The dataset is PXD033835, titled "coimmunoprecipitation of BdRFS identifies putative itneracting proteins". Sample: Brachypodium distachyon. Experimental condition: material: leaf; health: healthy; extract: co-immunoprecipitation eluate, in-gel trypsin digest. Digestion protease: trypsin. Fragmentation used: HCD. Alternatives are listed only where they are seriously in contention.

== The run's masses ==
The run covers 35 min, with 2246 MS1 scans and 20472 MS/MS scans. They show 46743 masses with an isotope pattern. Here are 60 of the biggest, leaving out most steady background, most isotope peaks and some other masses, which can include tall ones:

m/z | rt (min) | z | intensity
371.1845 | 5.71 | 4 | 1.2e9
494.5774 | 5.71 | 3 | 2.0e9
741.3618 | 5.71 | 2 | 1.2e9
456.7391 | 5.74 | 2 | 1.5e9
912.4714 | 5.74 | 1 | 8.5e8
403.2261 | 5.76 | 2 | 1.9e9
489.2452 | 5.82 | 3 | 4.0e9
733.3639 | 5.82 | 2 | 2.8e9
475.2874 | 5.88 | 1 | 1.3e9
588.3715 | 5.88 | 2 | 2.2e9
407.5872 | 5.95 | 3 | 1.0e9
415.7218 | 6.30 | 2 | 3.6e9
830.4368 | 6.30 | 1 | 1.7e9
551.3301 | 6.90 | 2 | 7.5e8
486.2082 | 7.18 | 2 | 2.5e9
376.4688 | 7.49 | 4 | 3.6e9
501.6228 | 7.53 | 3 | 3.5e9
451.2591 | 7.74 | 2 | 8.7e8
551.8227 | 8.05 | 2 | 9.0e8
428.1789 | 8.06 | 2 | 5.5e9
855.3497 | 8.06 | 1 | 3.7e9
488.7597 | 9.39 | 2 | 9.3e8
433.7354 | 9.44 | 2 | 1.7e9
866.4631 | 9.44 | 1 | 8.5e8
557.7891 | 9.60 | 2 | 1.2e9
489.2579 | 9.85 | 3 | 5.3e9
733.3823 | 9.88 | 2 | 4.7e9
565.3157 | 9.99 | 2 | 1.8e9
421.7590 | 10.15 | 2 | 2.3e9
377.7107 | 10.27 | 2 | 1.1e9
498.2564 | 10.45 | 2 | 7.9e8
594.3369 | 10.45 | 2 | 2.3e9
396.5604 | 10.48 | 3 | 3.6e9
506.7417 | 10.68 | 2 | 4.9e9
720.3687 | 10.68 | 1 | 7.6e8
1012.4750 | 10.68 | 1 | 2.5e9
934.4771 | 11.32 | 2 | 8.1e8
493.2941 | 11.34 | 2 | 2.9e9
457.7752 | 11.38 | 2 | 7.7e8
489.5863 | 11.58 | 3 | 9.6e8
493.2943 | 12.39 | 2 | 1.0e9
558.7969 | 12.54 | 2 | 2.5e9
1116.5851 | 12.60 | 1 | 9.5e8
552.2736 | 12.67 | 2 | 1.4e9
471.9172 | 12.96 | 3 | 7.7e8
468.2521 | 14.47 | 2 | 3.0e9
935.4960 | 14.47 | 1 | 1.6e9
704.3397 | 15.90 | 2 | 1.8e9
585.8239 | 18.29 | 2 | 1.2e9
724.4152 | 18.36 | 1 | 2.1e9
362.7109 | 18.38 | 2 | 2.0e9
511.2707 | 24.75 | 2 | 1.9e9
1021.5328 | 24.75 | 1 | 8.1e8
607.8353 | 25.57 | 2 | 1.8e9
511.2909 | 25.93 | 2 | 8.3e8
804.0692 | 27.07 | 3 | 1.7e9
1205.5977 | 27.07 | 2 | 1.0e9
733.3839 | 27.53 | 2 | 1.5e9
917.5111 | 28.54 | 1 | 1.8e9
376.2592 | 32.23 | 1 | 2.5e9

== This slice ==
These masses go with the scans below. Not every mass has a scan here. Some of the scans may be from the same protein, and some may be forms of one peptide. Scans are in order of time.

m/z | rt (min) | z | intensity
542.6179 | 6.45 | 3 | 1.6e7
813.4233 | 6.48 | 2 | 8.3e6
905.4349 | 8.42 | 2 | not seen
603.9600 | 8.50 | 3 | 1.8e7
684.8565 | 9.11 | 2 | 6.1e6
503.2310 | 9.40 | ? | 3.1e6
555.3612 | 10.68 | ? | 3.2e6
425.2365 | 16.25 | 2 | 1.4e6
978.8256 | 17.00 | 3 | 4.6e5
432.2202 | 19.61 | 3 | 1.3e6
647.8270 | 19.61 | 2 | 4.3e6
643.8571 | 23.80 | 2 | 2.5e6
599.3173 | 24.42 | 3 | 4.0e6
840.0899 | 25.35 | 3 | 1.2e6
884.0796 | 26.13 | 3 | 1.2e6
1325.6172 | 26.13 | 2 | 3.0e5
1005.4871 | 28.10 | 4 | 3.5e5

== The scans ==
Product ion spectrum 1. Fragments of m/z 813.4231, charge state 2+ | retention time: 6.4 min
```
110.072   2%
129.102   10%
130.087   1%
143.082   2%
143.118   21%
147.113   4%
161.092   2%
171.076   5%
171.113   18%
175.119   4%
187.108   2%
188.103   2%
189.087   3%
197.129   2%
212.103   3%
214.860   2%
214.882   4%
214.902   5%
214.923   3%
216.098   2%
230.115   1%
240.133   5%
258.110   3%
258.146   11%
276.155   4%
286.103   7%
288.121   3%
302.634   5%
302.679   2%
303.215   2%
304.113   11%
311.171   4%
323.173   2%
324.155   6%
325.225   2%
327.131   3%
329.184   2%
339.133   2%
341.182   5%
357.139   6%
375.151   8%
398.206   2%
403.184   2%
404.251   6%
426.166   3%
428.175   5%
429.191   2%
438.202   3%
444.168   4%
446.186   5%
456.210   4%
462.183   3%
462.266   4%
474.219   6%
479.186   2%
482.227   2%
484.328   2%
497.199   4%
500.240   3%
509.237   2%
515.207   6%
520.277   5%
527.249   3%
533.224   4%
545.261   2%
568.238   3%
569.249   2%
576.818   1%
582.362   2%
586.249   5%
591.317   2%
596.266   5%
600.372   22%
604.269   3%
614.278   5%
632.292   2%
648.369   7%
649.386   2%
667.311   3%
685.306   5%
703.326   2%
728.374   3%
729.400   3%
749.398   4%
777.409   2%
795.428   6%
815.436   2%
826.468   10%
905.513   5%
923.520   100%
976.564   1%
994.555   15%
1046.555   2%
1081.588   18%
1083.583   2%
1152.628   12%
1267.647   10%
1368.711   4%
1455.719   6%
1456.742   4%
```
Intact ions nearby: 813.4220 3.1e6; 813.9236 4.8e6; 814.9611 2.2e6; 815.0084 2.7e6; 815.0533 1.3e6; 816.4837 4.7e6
Ranked matches:
1. AVSTDASAPPEPVKEK, probability 99%
Fragment matches: y8 = 923.520 | y5 = 600.372 | a2 = 143.118 | y10 = 1081.588 | b2 = 171.113 | y9 = 994.555 | y11 = 1152.628 | b3 = 258.146 | int STD = 304.113 | y1-H2O = 129.102 | y7 = 826.468 | y12 = 1267.647 | int STDA = 375.151 | int STD-H2O = 286.103 | int PPEPVK = 648.369 | int PPE = 324.155 | y14 = 1455.719 | y3 = 404.251 | b5 = 474.219 | y8-H2O = 905.513 | b7-H2O = 614.278 | int ST-H2O = 171.076 | b8-H2O = 685.306 | b3-H2O = 240.133 | b4-H2O = 341.182 | int PPEPV = 520.277 | y1 = 147.113 | y8++ = 462.266 | y2 = 276.155 | b5-H2O = 456.210 | y13 = 1368.711 | b6-H2O = 527.249 | int ST = 189.087 | y14++ = 728.374 | int ASA-H2O = 212.103 | int TDA = 288.121 | b8 = 703.326 | int PVK = 325.225 | b6 = 545.261 | b7 = 632.292 | int PV = 197.129 | int VSTD = 403.184 | int ST-CO = 161.092 | y5-H2O = 582.362 | int VS = 187.108 | y11++ = 576.818 | int ASA = 230.115 | y1-NH3 = 130.087

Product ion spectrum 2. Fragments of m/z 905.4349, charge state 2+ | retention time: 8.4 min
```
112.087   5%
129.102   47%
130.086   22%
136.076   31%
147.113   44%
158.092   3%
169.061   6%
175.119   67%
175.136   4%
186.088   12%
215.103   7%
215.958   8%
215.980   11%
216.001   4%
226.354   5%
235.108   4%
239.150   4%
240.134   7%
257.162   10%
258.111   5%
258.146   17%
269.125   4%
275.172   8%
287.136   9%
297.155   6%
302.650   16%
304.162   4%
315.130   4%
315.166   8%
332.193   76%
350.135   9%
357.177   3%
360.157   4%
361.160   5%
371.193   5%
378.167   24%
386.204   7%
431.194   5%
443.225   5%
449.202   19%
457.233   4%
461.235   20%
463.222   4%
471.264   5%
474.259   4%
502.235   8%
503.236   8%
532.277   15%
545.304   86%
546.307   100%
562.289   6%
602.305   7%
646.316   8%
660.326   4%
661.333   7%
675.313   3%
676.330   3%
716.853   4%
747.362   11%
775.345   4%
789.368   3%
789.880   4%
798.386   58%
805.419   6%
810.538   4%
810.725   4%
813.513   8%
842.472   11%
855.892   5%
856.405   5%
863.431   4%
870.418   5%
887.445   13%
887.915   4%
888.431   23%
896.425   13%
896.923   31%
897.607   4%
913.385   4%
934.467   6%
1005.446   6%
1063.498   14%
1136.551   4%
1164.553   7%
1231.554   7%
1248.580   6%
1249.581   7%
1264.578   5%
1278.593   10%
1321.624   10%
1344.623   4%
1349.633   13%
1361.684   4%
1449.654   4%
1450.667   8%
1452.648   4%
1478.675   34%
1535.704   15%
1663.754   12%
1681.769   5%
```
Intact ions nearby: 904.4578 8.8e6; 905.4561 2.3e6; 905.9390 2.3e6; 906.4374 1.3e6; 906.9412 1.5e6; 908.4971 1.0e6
Ranked matches:
1. VDYAISREETNAEGQK, probability 99%
Fragment matches: y3 = 332.193 | y14++ = 798.386 | y1-H2O = 129.102 | y1 = 147.113 | b13 = 1478.675 | Y immonium = 136.076 | parent-NH3++ = 896.923 | b3 = 378.167 | y1-NH3 = 130.086 | y4 = 461.235 | b4 = 449.202 | y2-NH3 = 258.146 | y5 = 532.277 | b14 = 1535.704 | b9 = 1063.498 | b12 = 1349.633 | parent-H2O++ = 896.425 | b15 = 1663.754 | int NA = 186.088 | y7 = 747.362 | y2-H2O = 257.162 | b11 = 1278.593 | int TNA = 287.136 | int DYA = 350.135 | y3-NH3 = 315.166 | y6 = 646.316 | y2 = 275.172 | y11-NH3 = 1231.554 | b10 = 1164.553 | y11 13C = 1249.581 | b2 = 215.103 | y11 = 1248.580 | y9 = 1005.446 | b5 = 562.289 | b8 = 934.467 | b7 = 805.419 | y4-H2O = 443.225 | R-NH3 immonium = 112.087 | y15++ = 855.892 | b4-H2O = 431.194 | y14-NH3++ = 789.880 | int DYAI = 463.222 | int YA = 235.108 | int NAE = 315.130 | int TNA-H2O = 269.125 | y13++ = 716.853 | y12-NH3 = 1344.623 | a10 = 1136.551 | b3-H2O = 360.157 | y12 = 1361.684 | int NA-CO = 158.092 | y14-H2O++ = 789.368 | b12++ = 675.313

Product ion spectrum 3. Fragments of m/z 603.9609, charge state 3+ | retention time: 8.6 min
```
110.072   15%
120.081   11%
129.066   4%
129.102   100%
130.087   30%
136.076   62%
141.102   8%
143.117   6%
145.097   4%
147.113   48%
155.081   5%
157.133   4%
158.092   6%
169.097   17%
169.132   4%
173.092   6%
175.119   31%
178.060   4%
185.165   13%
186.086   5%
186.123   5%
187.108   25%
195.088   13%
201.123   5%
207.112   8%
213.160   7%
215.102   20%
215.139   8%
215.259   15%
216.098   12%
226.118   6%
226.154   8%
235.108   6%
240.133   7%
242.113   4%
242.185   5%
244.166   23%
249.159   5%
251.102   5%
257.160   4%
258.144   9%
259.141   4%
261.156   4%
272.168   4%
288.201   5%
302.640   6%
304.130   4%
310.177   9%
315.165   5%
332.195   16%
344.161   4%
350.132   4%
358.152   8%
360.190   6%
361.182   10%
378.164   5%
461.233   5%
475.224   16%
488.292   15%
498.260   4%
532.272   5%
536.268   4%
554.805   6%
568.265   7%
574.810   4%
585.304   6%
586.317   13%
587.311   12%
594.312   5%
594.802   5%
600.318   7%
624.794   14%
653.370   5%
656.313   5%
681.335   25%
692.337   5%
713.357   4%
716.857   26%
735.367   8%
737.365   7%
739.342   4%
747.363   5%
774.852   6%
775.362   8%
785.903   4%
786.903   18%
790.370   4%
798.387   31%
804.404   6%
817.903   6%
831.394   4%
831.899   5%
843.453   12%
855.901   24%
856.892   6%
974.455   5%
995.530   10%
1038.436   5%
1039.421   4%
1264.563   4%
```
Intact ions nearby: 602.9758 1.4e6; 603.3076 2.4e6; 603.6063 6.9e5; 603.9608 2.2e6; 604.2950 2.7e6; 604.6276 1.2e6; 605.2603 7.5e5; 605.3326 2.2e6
The same neutral mass as scan 2, in a different charge state and at about the same time. The peaks in common include that scan's y1, y3, y4, y5, y7, y13++, y14++ and y15++.
Ranked matches:
1. VDYAISREETNAEGQK, probability 99%
Fragment matches: y1-H2O = 129.102 | Y immonium = 136.076 | y1 = 147.113 | y14++ = 798.387 | y1-NH3 = 130.087 | y13++ = 716.857 | y12++ = 681.335 | a2 = 187.108 | y15++ = 855.901 | b2 = 215.102 | y3 = 332.195 | y11++ = 624.794 | y2-NH3 = 258.144 | y4 = 461.233 | y5 = 532.272 | b3 = 378.164 | y3-NH3 = 315.165 | y7 = 747.363 | y2-H2O = 257.160 | int DYA = 350.132

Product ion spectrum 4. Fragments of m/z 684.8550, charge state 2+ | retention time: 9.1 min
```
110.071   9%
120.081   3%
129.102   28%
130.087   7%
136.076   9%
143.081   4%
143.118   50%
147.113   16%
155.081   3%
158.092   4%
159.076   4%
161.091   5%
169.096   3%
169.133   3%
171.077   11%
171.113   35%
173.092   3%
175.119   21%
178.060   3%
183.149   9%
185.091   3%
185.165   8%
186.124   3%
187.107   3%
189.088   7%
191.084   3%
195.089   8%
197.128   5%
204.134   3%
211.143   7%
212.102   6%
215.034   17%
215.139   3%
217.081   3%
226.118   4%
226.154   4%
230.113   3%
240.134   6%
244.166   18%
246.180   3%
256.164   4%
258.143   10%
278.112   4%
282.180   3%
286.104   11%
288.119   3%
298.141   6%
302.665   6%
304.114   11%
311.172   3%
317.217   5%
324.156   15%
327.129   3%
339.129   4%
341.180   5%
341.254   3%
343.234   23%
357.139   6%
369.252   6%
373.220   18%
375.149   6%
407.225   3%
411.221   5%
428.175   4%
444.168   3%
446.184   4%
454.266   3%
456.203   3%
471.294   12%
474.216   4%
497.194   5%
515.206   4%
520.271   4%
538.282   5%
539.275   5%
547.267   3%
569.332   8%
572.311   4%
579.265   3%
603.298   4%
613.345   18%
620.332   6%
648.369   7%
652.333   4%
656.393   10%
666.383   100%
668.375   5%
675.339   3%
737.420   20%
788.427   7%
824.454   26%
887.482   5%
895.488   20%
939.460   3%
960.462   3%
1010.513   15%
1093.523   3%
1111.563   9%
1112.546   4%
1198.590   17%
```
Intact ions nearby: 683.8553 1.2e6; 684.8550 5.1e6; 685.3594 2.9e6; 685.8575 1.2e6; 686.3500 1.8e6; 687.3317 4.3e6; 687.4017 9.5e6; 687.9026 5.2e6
Relative to scan 1, the neutral mass is about 257.14 Da lighter. Shared peaks include that scan's b2, b3, b5 and y1. Moved by the same mass: scan 1's y5 to 343.234 (y3 here), y7 to 569.332 (y5 here), y8 to 666.383 (y6 here), y9 to 737.420 (y7 here), y10 to 824.454 (y8 here).
Ranked matches:
1. AVSTDASAPPEPVK, probability 99%
Fragment matches: y6 = 666.383 | a2 = 143.118 | b2 = 171.113 | y1-H2O = 129.102 | y8 = 824.454 | y3 = 343.234 | y7 = 737.420 | y9 = 895.488 | y12 = 1198.590 | y1 = 147.113 | y10 = 1010.513 | int PPE = 324.156 | int STD = 304.114 | int STD-H2O = 286.104 | int ST-H2O = 171.077 | b3 = 258.143 | y11 = 1111.563 | y5 = 569.332 | int ST = 189.088 | y1-NH3 = 130.087 | y6-H2O = 648.369 | int ASA-H2O = 212.102 | int STDA = 375.149 | b3-H2O = 240.134 | b4-H2O = 341.180 | int ST-CO = 161.091 | int PV = 197.128 | b5 = 474.216 | int AS = 159.076 | b5-H2O = 456.203 | int VS = 187.107 | int AP = 169.096 | int TD = 217.081 | int TDA = 288.119 | y4-H2O = 454.266 | int ASA = 230.113 | y2 = 246.180 | int PV-CO = 169.133

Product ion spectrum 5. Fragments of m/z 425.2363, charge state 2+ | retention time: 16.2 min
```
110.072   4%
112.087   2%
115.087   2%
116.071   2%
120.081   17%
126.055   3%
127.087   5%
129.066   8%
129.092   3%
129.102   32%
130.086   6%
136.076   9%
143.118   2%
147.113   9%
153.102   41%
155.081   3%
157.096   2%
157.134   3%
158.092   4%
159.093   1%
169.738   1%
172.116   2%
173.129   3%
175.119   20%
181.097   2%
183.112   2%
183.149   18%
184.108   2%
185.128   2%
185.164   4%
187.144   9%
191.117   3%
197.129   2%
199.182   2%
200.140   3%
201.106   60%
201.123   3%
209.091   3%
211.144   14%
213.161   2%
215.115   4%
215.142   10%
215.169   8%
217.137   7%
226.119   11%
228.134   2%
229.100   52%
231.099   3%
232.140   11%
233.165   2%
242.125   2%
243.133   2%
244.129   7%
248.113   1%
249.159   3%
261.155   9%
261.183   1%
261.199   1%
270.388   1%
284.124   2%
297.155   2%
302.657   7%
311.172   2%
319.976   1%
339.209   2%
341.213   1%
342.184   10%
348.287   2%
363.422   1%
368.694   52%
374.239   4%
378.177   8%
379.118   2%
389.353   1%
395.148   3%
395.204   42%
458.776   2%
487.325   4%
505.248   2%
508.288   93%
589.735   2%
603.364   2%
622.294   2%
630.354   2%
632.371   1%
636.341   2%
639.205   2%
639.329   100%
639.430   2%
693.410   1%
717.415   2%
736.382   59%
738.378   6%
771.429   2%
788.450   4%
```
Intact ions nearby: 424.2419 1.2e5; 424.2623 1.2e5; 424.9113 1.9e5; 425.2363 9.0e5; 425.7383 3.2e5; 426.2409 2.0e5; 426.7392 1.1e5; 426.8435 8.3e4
Ranked matches:
1. IPMIYGR, probability 99%
Fragment matches: y5 = 639.329 | y4 = 508.288 | int PM-CO = 201.106 | y6 = 736.382 | int PM = 229.100 | y6++ = 368.694 | y3 = 395.204 | y1 = 175.119 | a2 = 183.149 | b2 = 211.144 | y2 = 232.140 | b3 = 342.184 | Y immonium = 136.076 | y3-NH3 = 378.177 | y2-NH3 = 215.115 | y1-NH3 = 158.092 | R-NH3 immonium = 112.087 | int PMIY = 505.248

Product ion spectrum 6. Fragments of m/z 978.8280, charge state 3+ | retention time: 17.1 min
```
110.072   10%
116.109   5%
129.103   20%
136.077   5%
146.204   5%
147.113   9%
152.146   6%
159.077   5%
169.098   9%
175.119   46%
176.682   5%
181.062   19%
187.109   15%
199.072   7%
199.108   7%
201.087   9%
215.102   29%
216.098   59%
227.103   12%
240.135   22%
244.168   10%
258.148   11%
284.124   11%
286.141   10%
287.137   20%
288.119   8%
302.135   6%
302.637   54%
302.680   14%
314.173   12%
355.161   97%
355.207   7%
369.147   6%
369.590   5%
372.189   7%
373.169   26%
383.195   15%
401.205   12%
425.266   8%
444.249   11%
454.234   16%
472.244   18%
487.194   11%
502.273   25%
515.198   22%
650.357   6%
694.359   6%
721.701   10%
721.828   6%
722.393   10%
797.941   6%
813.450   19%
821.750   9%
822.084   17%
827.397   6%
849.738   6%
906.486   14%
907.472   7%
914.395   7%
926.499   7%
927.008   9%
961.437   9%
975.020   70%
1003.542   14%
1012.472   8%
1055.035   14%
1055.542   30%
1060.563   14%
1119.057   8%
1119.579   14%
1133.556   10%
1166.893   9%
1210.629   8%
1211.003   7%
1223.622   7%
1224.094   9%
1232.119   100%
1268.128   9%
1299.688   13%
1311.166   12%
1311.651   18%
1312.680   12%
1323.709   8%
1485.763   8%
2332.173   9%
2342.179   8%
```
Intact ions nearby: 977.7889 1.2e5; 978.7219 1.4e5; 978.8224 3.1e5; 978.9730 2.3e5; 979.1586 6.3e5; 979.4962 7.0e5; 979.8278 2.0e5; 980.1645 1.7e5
Ranked matches:
1. VDVSAPEQC[Carbamidomethyl]PPEGRLPAAGPPSPAEHLR, probability 99%
Fragment matches: y23++ = 1232.119 | int PEQ = 355.161 | y19++ = 975.020 | y1 = 175.119 | y20++ 13C = 1055.542 | b2 = 215.102 | y9++ = 502.273 | int PEQC[Carbamidomethyl] = 515.198 | int PAA = 240.135 | y16++ = 813.450 | b5 = 472.244 | b5-H2O = 454.234 | a2 = 187.109 | b4-H2O = 383.195 | y20++ = 1055.035 | y9 = 1003.542 | y8 = 906.486 | y10 = 1060.563 | y13 = 1299.688 | b3 = 314.173 | y25++ = 1311.166 | b4 = 401.205 | int VSA = 258.148 | a5 = 444.249 | int PEG = 284.124 | H immonium = 110.072 | y6 = 722.393 | y18++ 13C = 927.008 | y3 = 425.266 | y21++ = 1119.057 | y23-NH3++ = 1223.622 | y18++ = 926.499 | y13++ = 650.357 | int DVS = 302.135

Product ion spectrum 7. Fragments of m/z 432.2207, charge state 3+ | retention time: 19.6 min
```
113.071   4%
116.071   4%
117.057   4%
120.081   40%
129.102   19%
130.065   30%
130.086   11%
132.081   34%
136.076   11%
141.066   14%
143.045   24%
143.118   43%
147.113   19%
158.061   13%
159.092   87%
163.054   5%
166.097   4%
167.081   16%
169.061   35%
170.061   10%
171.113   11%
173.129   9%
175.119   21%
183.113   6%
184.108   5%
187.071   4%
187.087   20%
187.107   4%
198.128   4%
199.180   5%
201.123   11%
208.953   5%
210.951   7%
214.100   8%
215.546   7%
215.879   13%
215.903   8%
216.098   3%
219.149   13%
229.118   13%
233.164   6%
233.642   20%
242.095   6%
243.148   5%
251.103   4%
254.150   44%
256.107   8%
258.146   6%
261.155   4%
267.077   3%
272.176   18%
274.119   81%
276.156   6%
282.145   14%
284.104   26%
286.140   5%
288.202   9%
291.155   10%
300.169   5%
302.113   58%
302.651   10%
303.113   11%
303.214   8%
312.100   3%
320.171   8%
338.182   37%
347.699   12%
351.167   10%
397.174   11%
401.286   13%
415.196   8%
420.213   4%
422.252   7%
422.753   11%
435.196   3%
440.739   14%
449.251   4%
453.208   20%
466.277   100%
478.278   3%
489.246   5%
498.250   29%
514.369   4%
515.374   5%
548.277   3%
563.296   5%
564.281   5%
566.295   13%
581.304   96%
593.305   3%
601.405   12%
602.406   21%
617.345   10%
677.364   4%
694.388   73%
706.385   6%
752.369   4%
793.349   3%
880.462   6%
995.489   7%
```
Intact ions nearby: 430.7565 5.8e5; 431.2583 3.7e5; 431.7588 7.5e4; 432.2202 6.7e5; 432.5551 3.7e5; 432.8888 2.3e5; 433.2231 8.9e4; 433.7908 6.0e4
Ranked matches:
1. EGIDWLDYRK, probability 99%
Fragment matches: y3 = 466.277 | y4 = 581.304 | W immonium = 159.092 | y5 = 694.388 | b2-H2O = 169.061 | y7++ = 498.250 | y3++ = 233.642 | y1 = 147.113 | y1-H2O = 129.102 | b3-H2O = 282.145 | y6++ = 440.739 | y5++ = 347.699 | Y immonium = 136.076 | y1-NH3 = 130.086 | b4-H2O = 397.174 | y4++ = 291.155 | int IDW = 415.196 | y2 = 303.214 | y7 = 995.489 | y6 = 880.462 | int GID = 286.140 | y4-NH3 = 564.281 | y7-H2O++ = 489.246 | y4-H2O = 563.296 | b2 = 187.071 | y3-NH3 = 449.251 | y5-NH3 = 677.364 | int DYR = 435.196

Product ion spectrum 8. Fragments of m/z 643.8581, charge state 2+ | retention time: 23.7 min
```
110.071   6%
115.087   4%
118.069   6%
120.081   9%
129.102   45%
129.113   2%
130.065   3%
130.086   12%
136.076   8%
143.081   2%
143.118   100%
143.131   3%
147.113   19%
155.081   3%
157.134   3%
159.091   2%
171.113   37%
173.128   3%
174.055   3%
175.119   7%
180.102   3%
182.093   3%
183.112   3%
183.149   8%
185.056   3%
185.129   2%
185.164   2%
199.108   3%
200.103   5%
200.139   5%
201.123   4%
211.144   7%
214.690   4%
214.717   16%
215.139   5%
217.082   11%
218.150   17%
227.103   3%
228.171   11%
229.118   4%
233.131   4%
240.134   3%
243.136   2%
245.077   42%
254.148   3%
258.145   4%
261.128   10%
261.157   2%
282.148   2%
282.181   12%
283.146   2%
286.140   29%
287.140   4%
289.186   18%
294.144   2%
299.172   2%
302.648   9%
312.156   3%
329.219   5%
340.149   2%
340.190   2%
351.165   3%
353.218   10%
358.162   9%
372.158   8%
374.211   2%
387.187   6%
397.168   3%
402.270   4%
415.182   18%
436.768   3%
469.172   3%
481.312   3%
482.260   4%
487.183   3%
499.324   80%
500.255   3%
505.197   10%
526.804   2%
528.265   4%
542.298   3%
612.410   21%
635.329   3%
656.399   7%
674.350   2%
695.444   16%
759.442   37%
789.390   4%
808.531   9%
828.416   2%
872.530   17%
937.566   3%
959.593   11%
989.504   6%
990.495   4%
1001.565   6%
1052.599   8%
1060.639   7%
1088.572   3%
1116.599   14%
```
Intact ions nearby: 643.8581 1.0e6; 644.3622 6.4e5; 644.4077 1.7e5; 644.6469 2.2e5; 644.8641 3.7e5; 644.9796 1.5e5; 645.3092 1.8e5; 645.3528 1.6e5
Ranked matches:
1. GIDEIM[Oxidation]IPLAAK, probability 99%
Fragment matches: a2 = 143.118 | y5 = 499.324 | y1-H2O = 129.102 | int DE = 245.077 | b2 = 171.113 | y7 = 759.442 | b3 = 286.140 | y6 = 612.410 | y1 = 147.113 | y3 = 289.186 | b4 = 415.182 | y2 = 218.150 | y8 = 872.530 | y7-CH4SO = 695.444 | y10 = 1116.599 | y1-NH3 = 130.086 | int PLA = 282.181 | int DE-CO = 217.082 | int IM[Oxidation] = 261.128 | int PLAA = 353.218 | int DEIM[Oxidation] = 505.197 | int IDE = 358.162 | y8-CH4SO = 808.531 | y10-CH4SO = 1052.599 | int IP-CO = 183.149 | int IP = 211.144 | a4 = 387.187 | y9 = 1001.565 | y2-H2O = 200.139 | int EI-CO = 215.139 | int IM[Oxidation]-CO = 233.131 | int AA-CO = 115.087 | y2-NH3 = 201.123 | y4 = 402.270 | int ID = 229.118 | a3 = 258.145 | b5 = 528.265 | y8++ = 436.768 | y9-CH4SO = 937.566 | int LA-CO = 157.134 | b4-H2O = 397.168 | int IDE-H2O = 340.149 | int LA = 185.129 | int EI = 243.136 | int IM[Oxidation]I = 374.211 | int AA = 143.081

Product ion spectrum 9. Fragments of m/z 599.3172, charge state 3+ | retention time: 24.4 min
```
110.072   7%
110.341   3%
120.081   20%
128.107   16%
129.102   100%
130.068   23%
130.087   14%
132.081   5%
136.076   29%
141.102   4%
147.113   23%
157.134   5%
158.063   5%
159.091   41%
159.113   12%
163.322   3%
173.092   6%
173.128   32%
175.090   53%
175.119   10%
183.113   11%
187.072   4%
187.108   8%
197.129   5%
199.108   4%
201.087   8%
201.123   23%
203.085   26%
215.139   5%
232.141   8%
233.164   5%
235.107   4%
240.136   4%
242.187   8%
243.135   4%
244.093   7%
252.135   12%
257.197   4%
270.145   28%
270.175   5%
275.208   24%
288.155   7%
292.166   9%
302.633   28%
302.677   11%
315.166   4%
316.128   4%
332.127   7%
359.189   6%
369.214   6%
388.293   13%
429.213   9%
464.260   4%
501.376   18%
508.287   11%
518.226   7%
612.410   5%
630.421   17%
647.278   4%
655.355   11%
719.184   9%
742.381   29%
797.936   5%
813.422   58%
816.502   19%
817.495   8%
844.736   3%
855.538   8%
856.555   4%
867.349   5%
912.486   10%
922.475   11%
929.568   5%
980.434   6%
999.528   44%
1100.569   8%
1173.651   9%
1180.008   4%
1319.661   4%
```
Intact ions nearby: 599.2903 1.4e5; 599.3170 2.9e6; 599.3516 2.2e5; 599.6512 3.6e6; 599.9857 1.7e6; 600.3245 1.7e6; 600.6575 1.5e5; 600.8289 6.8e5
Ranked matches:
1. MAEYKDELWELLKK, probability 99%
Fragment matches: y1-H2O = 129.102 | a2 = 175.090 | W immonium = 159.091 | Y immonium = 136.076 | b2 = 203.085 | y2 = 275.208 | y1 = 147.113 | y6 = 816.502 | y4 = 501.376 | y5 = 630.421 | y1-NH3 = 130.087 | y3 = 388.293 | int ELW = 429.213 | y9 = 1173.651 | b3 = 332.127 | b8 = 980.434 | y7 = 929.568 | b7 = 867.349 | y5-H2O = 612.410 | y2-H2O = 257.197

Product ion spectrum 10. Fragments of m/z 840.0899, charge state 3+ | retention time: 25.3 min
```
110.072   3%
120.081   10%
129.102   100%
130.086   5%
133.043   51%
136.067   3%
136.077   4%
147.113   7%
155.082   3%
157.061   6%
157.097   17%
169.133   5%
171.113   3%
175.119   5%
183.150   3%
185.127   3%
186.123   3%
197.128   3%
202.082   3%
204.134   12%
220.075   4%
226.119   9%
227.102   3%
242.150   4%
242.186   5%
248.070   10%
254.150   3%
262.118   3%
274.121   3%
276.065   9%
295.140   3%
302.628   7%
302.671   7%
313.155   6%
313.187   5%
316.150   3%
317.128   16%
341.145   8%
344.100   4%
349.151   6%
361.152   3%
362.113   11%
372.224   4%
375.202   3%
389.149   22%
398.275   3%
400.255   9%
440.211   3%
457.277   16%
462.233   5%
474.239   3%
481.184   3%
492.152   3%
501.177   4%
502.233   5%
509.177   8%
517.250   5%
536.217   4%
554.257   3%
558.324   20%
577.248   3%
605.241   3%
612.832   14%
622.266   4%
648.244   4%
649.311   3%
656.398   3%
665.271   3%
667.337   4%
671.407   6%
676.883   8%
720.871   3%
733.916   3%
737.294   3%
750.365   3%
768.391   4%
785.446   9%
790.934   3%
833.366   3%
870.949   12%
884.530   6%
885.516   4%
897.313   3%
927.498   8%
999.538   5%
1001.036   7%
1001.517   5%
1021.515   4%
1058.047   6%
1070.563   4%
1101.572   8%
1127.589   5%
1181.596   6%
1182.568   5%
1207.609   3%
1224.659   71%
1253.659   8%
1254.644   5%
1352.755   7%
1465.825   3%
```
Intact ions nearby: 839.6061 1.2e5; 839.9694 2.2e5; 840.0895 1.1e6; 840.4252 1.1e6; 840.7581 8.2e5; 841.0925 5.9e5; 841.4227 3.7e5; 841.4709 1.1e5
Ranked matches:
1. GVC[Carbamidomethyl]SNFLC[Carbamidomethyl]DLKPGADVNITGPVGK, probability 99%
Fragment matches: a2 = 129.102 | y13 = 1224.659 | C(cam) immonium = 133.043 | int LC[Carbamidomethyl]D = 389.149 | y6 = 558.324 | b2 = 157.097 | b3 = 317.128 | y5 = 457.277 | y13++ = 612.832 | y17++ = 870.949 | y2 = 204.134 | int C[Carbamidomethyl]SN = 362.113 | F immonium = 120.081 | int C[Carbamidomethyl]S = 248.070 | int PGA = 226.119 | y8 = 785.446 | y4 = 400.255 | int C[Carbamidomethyl]D = 276.065 | y14++ = 676.883 | y18++ = 927.498 | int PGAD = 341.145 | y21++ = 1101.572 | y1 = 147.113 | y19++ = 1001.036 | y14 = 1352.755 | int SNF = 349.151 | y22++ = 1181.596 | y7 = 671.407 | y9 = 884.530 | y20++ = 1058.047 | int PV-CO = 169.133 | y10 = 999.538 | int LK = 242.186 | int SNFL = 462.233 | y1-NH3 = 130.086 | int LC[Carbamidomethyl]DL = 502.233 | int FLC[Carbamidomethyl]D = 536.217 | b5-NH3 = 501.177 | int C[Carbamidomethyl]S-CO = 220.075 | b6-NH3 = 648.244 | int C[Carbamidomethyl]SN-H2O = 344.100 | int NFL = 375.202 | b6 = 665.271 | int PG = 155.082 | y2-H2O = 186.123 | int LC[Carbamidomethyl] = 274.121 | int GPV = 254.150 | int PGADV = 440.211 | y16++ = 790.934 | int PV = 197.128 | y15 = 1465.825 | int SN = 202.082 | int NF = 262.118 | int PGADVN = 554.257

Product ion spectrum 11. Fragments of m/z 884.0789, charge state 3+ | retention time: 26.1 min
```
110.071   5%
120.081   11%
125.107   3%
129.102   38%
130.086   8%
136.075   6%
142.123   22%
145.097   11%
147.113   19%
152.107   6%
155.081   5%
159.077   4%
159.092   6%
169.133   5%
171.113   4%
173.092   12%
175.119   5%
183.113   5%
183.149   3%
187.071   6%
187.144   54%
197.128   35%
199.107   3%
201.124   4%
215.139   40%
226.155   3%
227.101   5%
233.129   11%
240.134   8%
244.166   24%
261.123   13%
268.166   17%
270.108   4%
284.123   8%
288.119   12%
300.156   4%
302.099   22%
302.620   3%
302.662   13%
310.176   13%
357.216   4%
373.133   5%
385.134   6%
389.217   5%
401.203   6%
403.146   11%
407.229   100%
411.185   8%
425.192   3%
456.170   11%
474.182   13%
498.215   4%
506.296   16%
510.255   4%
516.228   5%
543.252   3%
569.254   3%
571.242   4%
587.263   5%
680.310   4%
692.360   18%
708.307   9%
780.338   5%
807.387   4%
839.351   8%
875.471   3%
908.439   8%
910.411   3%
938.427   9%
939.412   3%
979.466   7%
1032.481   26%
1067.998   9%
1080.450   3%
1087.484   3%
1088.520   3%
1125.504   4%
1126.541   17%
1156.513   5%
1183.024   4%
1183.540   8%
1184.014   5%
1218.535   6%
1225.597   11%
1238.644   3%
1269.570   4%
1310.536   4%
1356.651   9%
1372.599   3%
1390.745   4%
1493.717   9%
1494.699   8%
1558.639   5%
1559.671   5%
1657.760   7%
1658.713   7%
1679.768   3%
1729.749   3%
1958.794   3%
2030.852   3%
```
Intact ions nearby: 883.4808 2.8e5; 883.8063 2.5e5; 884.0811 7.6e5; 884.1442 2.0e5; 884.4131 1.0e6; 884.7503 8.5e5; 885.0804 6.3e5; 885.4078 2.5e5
Ranked matches:
1. ITADDAPGETWHMVFATDGEVPYK, probability 99%
Fragment matches: y3 = 407.229 | a2 = 187.144 | b2 = 215.139 | y1-H2O = 129.102 | b2-H2O = 197.128 | y18++ = 1032.481 | int ADD = 302.099 | y1 = 147.113 | y6 = 692.360 | y10 = 1126.541 | b3-H2O = 268.166 | y4 = 506.296 | int PY = 261.123 | y2 = 310.176 | int TA = 173.092 | int TAD = 288.119 | int PY-CO = 233.129 | int TA-CO = 145.097 | y11 = 1225.597 | int TADD = 403.146 | F immonium = 120.081 | y12 = 1356.651 | y13 = 1493.717 | y19++ = 1067.998 | int PGETWH = 708.307 | int DAP = 284.123 | y1-NH3 = 130.086 | y8 = 908.439 | y9 = 979.466 | b4 = 401.203 | int AD = 187.071 | Y immonium = 136.075 | y22++ = 1218.535 | W immonium = 159.092 | H immonium = 110.071 | y3-H2O = 389.217 | b5 = 516.228 | int ADDA = 373.133 | b6 = 587.263 | int PG = 155.081 | y7 = 807.387 | b5-H2O = 498.215 | y21++ = 1183.024 | int TAD-H2O = 270.108 | y20++ = 1125.504 | int AD-CO = 159.077 | b6-H2O = 569.254 | int TWH = 425.192

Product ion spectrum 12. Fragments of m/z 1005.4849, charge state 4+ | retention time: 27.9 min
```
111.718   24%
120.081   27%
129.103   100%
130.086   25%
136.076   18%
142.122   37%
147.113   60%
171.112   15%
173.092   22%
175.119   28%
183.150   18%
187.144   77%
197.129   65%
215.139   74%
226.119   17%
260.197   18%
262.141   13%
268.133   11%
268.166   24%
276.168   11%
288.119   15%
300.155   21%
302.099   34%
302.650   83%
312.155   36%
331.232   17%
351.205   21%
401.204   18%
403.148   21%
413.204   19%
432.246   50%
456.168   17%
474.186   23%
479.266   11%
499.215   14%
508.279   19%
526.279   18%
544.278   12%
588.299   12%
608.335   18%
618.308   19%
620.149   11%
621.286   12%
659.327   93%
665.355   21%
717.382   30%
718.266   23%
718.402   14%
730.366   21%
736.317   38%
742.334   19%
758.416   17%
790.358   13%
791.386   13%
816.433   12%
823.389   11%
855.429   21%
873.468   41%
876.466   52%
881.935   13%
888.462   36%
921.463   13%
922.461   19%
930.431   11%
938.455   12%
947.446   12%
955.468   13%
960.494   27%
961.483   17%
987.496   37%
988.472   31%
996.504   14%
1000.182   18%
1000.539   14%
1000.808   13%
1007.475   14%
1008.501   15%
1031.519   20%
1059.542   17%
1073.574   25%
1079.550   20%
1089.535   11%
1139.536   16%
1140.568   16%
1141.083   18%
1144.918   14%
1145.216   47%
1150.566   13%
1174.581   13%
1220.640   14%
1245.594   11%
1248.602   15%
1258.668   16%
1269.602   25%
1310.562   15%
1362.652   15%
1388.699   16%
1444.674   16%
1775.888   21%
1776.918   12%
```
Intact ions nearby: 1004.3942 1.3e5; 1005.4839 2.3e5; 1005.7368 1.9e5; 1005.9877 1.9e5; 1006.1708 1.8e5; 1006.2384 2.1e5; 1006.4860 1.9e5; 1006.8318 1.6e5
Compared with scan 11, this peptide measures about 1368.70 Da heavier. The peaks in common include scan 11's b2, b4 and y1.
Ranked matches:
1. ITADDAPGETWHMVFATDGEVPYKEGQSIGVVADGLDK, probability 90%
Fragment matches: y1-H2O = 129.103 | a2 = 187.144 | b2 = 215.139 | b2-H2O = 197.129 | y1 = 147.113 | y4 = 432.246 | y9 = 873.468 | y17++ = 888.462 | int ADD = 302.099 | y7 = 717.382 | F immonium = 120.081 | y11 = 1073.574 | y1-NH3 = 130.086 | b3-H2O = 268.166 | int TADD = 403.148 | y21-H2O++ = 1079.550 | y6 = 618.308 | Y immonium = 136.076 | b4 = 401.204 | y15++ = 758.416 | int APG = 226.119 | y13 = 1258.668 | int TAD = 288.119 | y23++ = 1174.581 | y2 = 262.141 | y8 = 816.433
Likely interfering peptide: KSEEFDPLLNKYDESFINESAINAIK/3 at m/z 1005.51, with y2 = 260.197 | y3 = 331.232 | b5 = 621.286 | b6 = 736.317 | b9 = 1059.542

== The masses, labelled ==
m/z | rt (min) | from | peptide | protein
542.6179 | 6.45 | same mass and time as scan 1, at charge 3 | AVSTDASAPPEPVKEK | Ferredoxin--NADP reductase, chloroplastic (I1H1Z5)
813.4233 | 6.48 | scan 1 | AVSTDASAPPEPVKEK | Ferredoxin--NADP reductase, chloroplastic (I1H1Z5)
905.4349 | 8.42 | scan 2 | VDYAISREETNAEGQK | Ferredoxin--NADP reductase, chloroplastic (I1H1Z5)
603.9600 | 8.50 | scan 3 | VDYAISREETNAEGQK | Ferredoxin--NADP reductase, chloroplastic (I1H1Z5)
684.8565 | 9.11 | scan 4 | AVSTDASAPPEPVK | Ferredoxin--NADP reductase, chloroplastic (I1H1Z5)
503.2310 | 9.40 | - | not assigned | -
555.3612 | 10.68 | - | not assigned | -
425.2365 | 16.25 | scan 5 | IPMIYGR | L-ascorbate peroxidase (I1ITX3)
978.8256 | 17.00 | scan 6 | VDVSAPEQC[Carbamidomethyl]PPEGRLPAAGPPSPAEHLR | L-ascorbate peroxidase (I1ITX3)
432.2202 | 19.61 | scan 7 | EGIDWLDYRK | Ferredoxin--NADP reductase, chloroplastic (I1H1Z5)
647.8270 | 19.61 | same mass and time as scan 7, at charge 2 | EGIDWLDYRK | Ferredoxin--NADP reductase, chloroplastic (I1H1Z5)
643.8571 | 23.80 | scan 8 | GIDEIM[Oxidation]IPLAAK | Ferredoxin--NADP reductase, chloroplastic (I1H1Z5)
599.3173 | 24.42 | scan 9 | MAEYKDELWELLKK | Ferredoxin--NADP reductase, chloroplastic (I1H1Z5)
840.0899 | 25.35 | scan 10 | GVC[Carbamidomethyl]SNFLC[Carbamidomethyl]DLKPGADVNITGPVGK | Ferredoxin--NADP reductase, chloroplastic (I1H1Z5)
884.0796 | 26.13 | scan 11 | ITADDAPGETWHMVFATDGEVPYK | Ferredoxin--NADP reductase, chloroplastic (I1H1Z5)
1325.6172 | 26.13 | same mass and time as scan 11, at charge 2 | ITADDAPGETWHMVFATDGEVPYK | Ferredoxin--NADP reductase, chloroplastic (I1H1Z5)
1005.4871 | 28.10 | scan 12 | ITADDAPGETWHMVFATDGEVPYKEGQSIGVVADGLDK | Ferredoxin--NADP reductase, chloroplastic (I1H1Z5)

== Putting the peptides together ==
- Scans 1, 2, 3, 4, 7, 8, 9, 10, 11 and 12: 9 peptides of Ferredoxin--NADP reductase, chloroplastic (LOC100844703, I1H1Z5). These scans cover residues 54-69, 100-137, 182-205, 281-296, 303-316 and 332-353 of its 366 residues.
- Scans 5 and 6: 2 peptides of L-ascorbate peroxidase (LOC100826086, I1ITX3). These scans cover residues 149-183 of its 314 residues.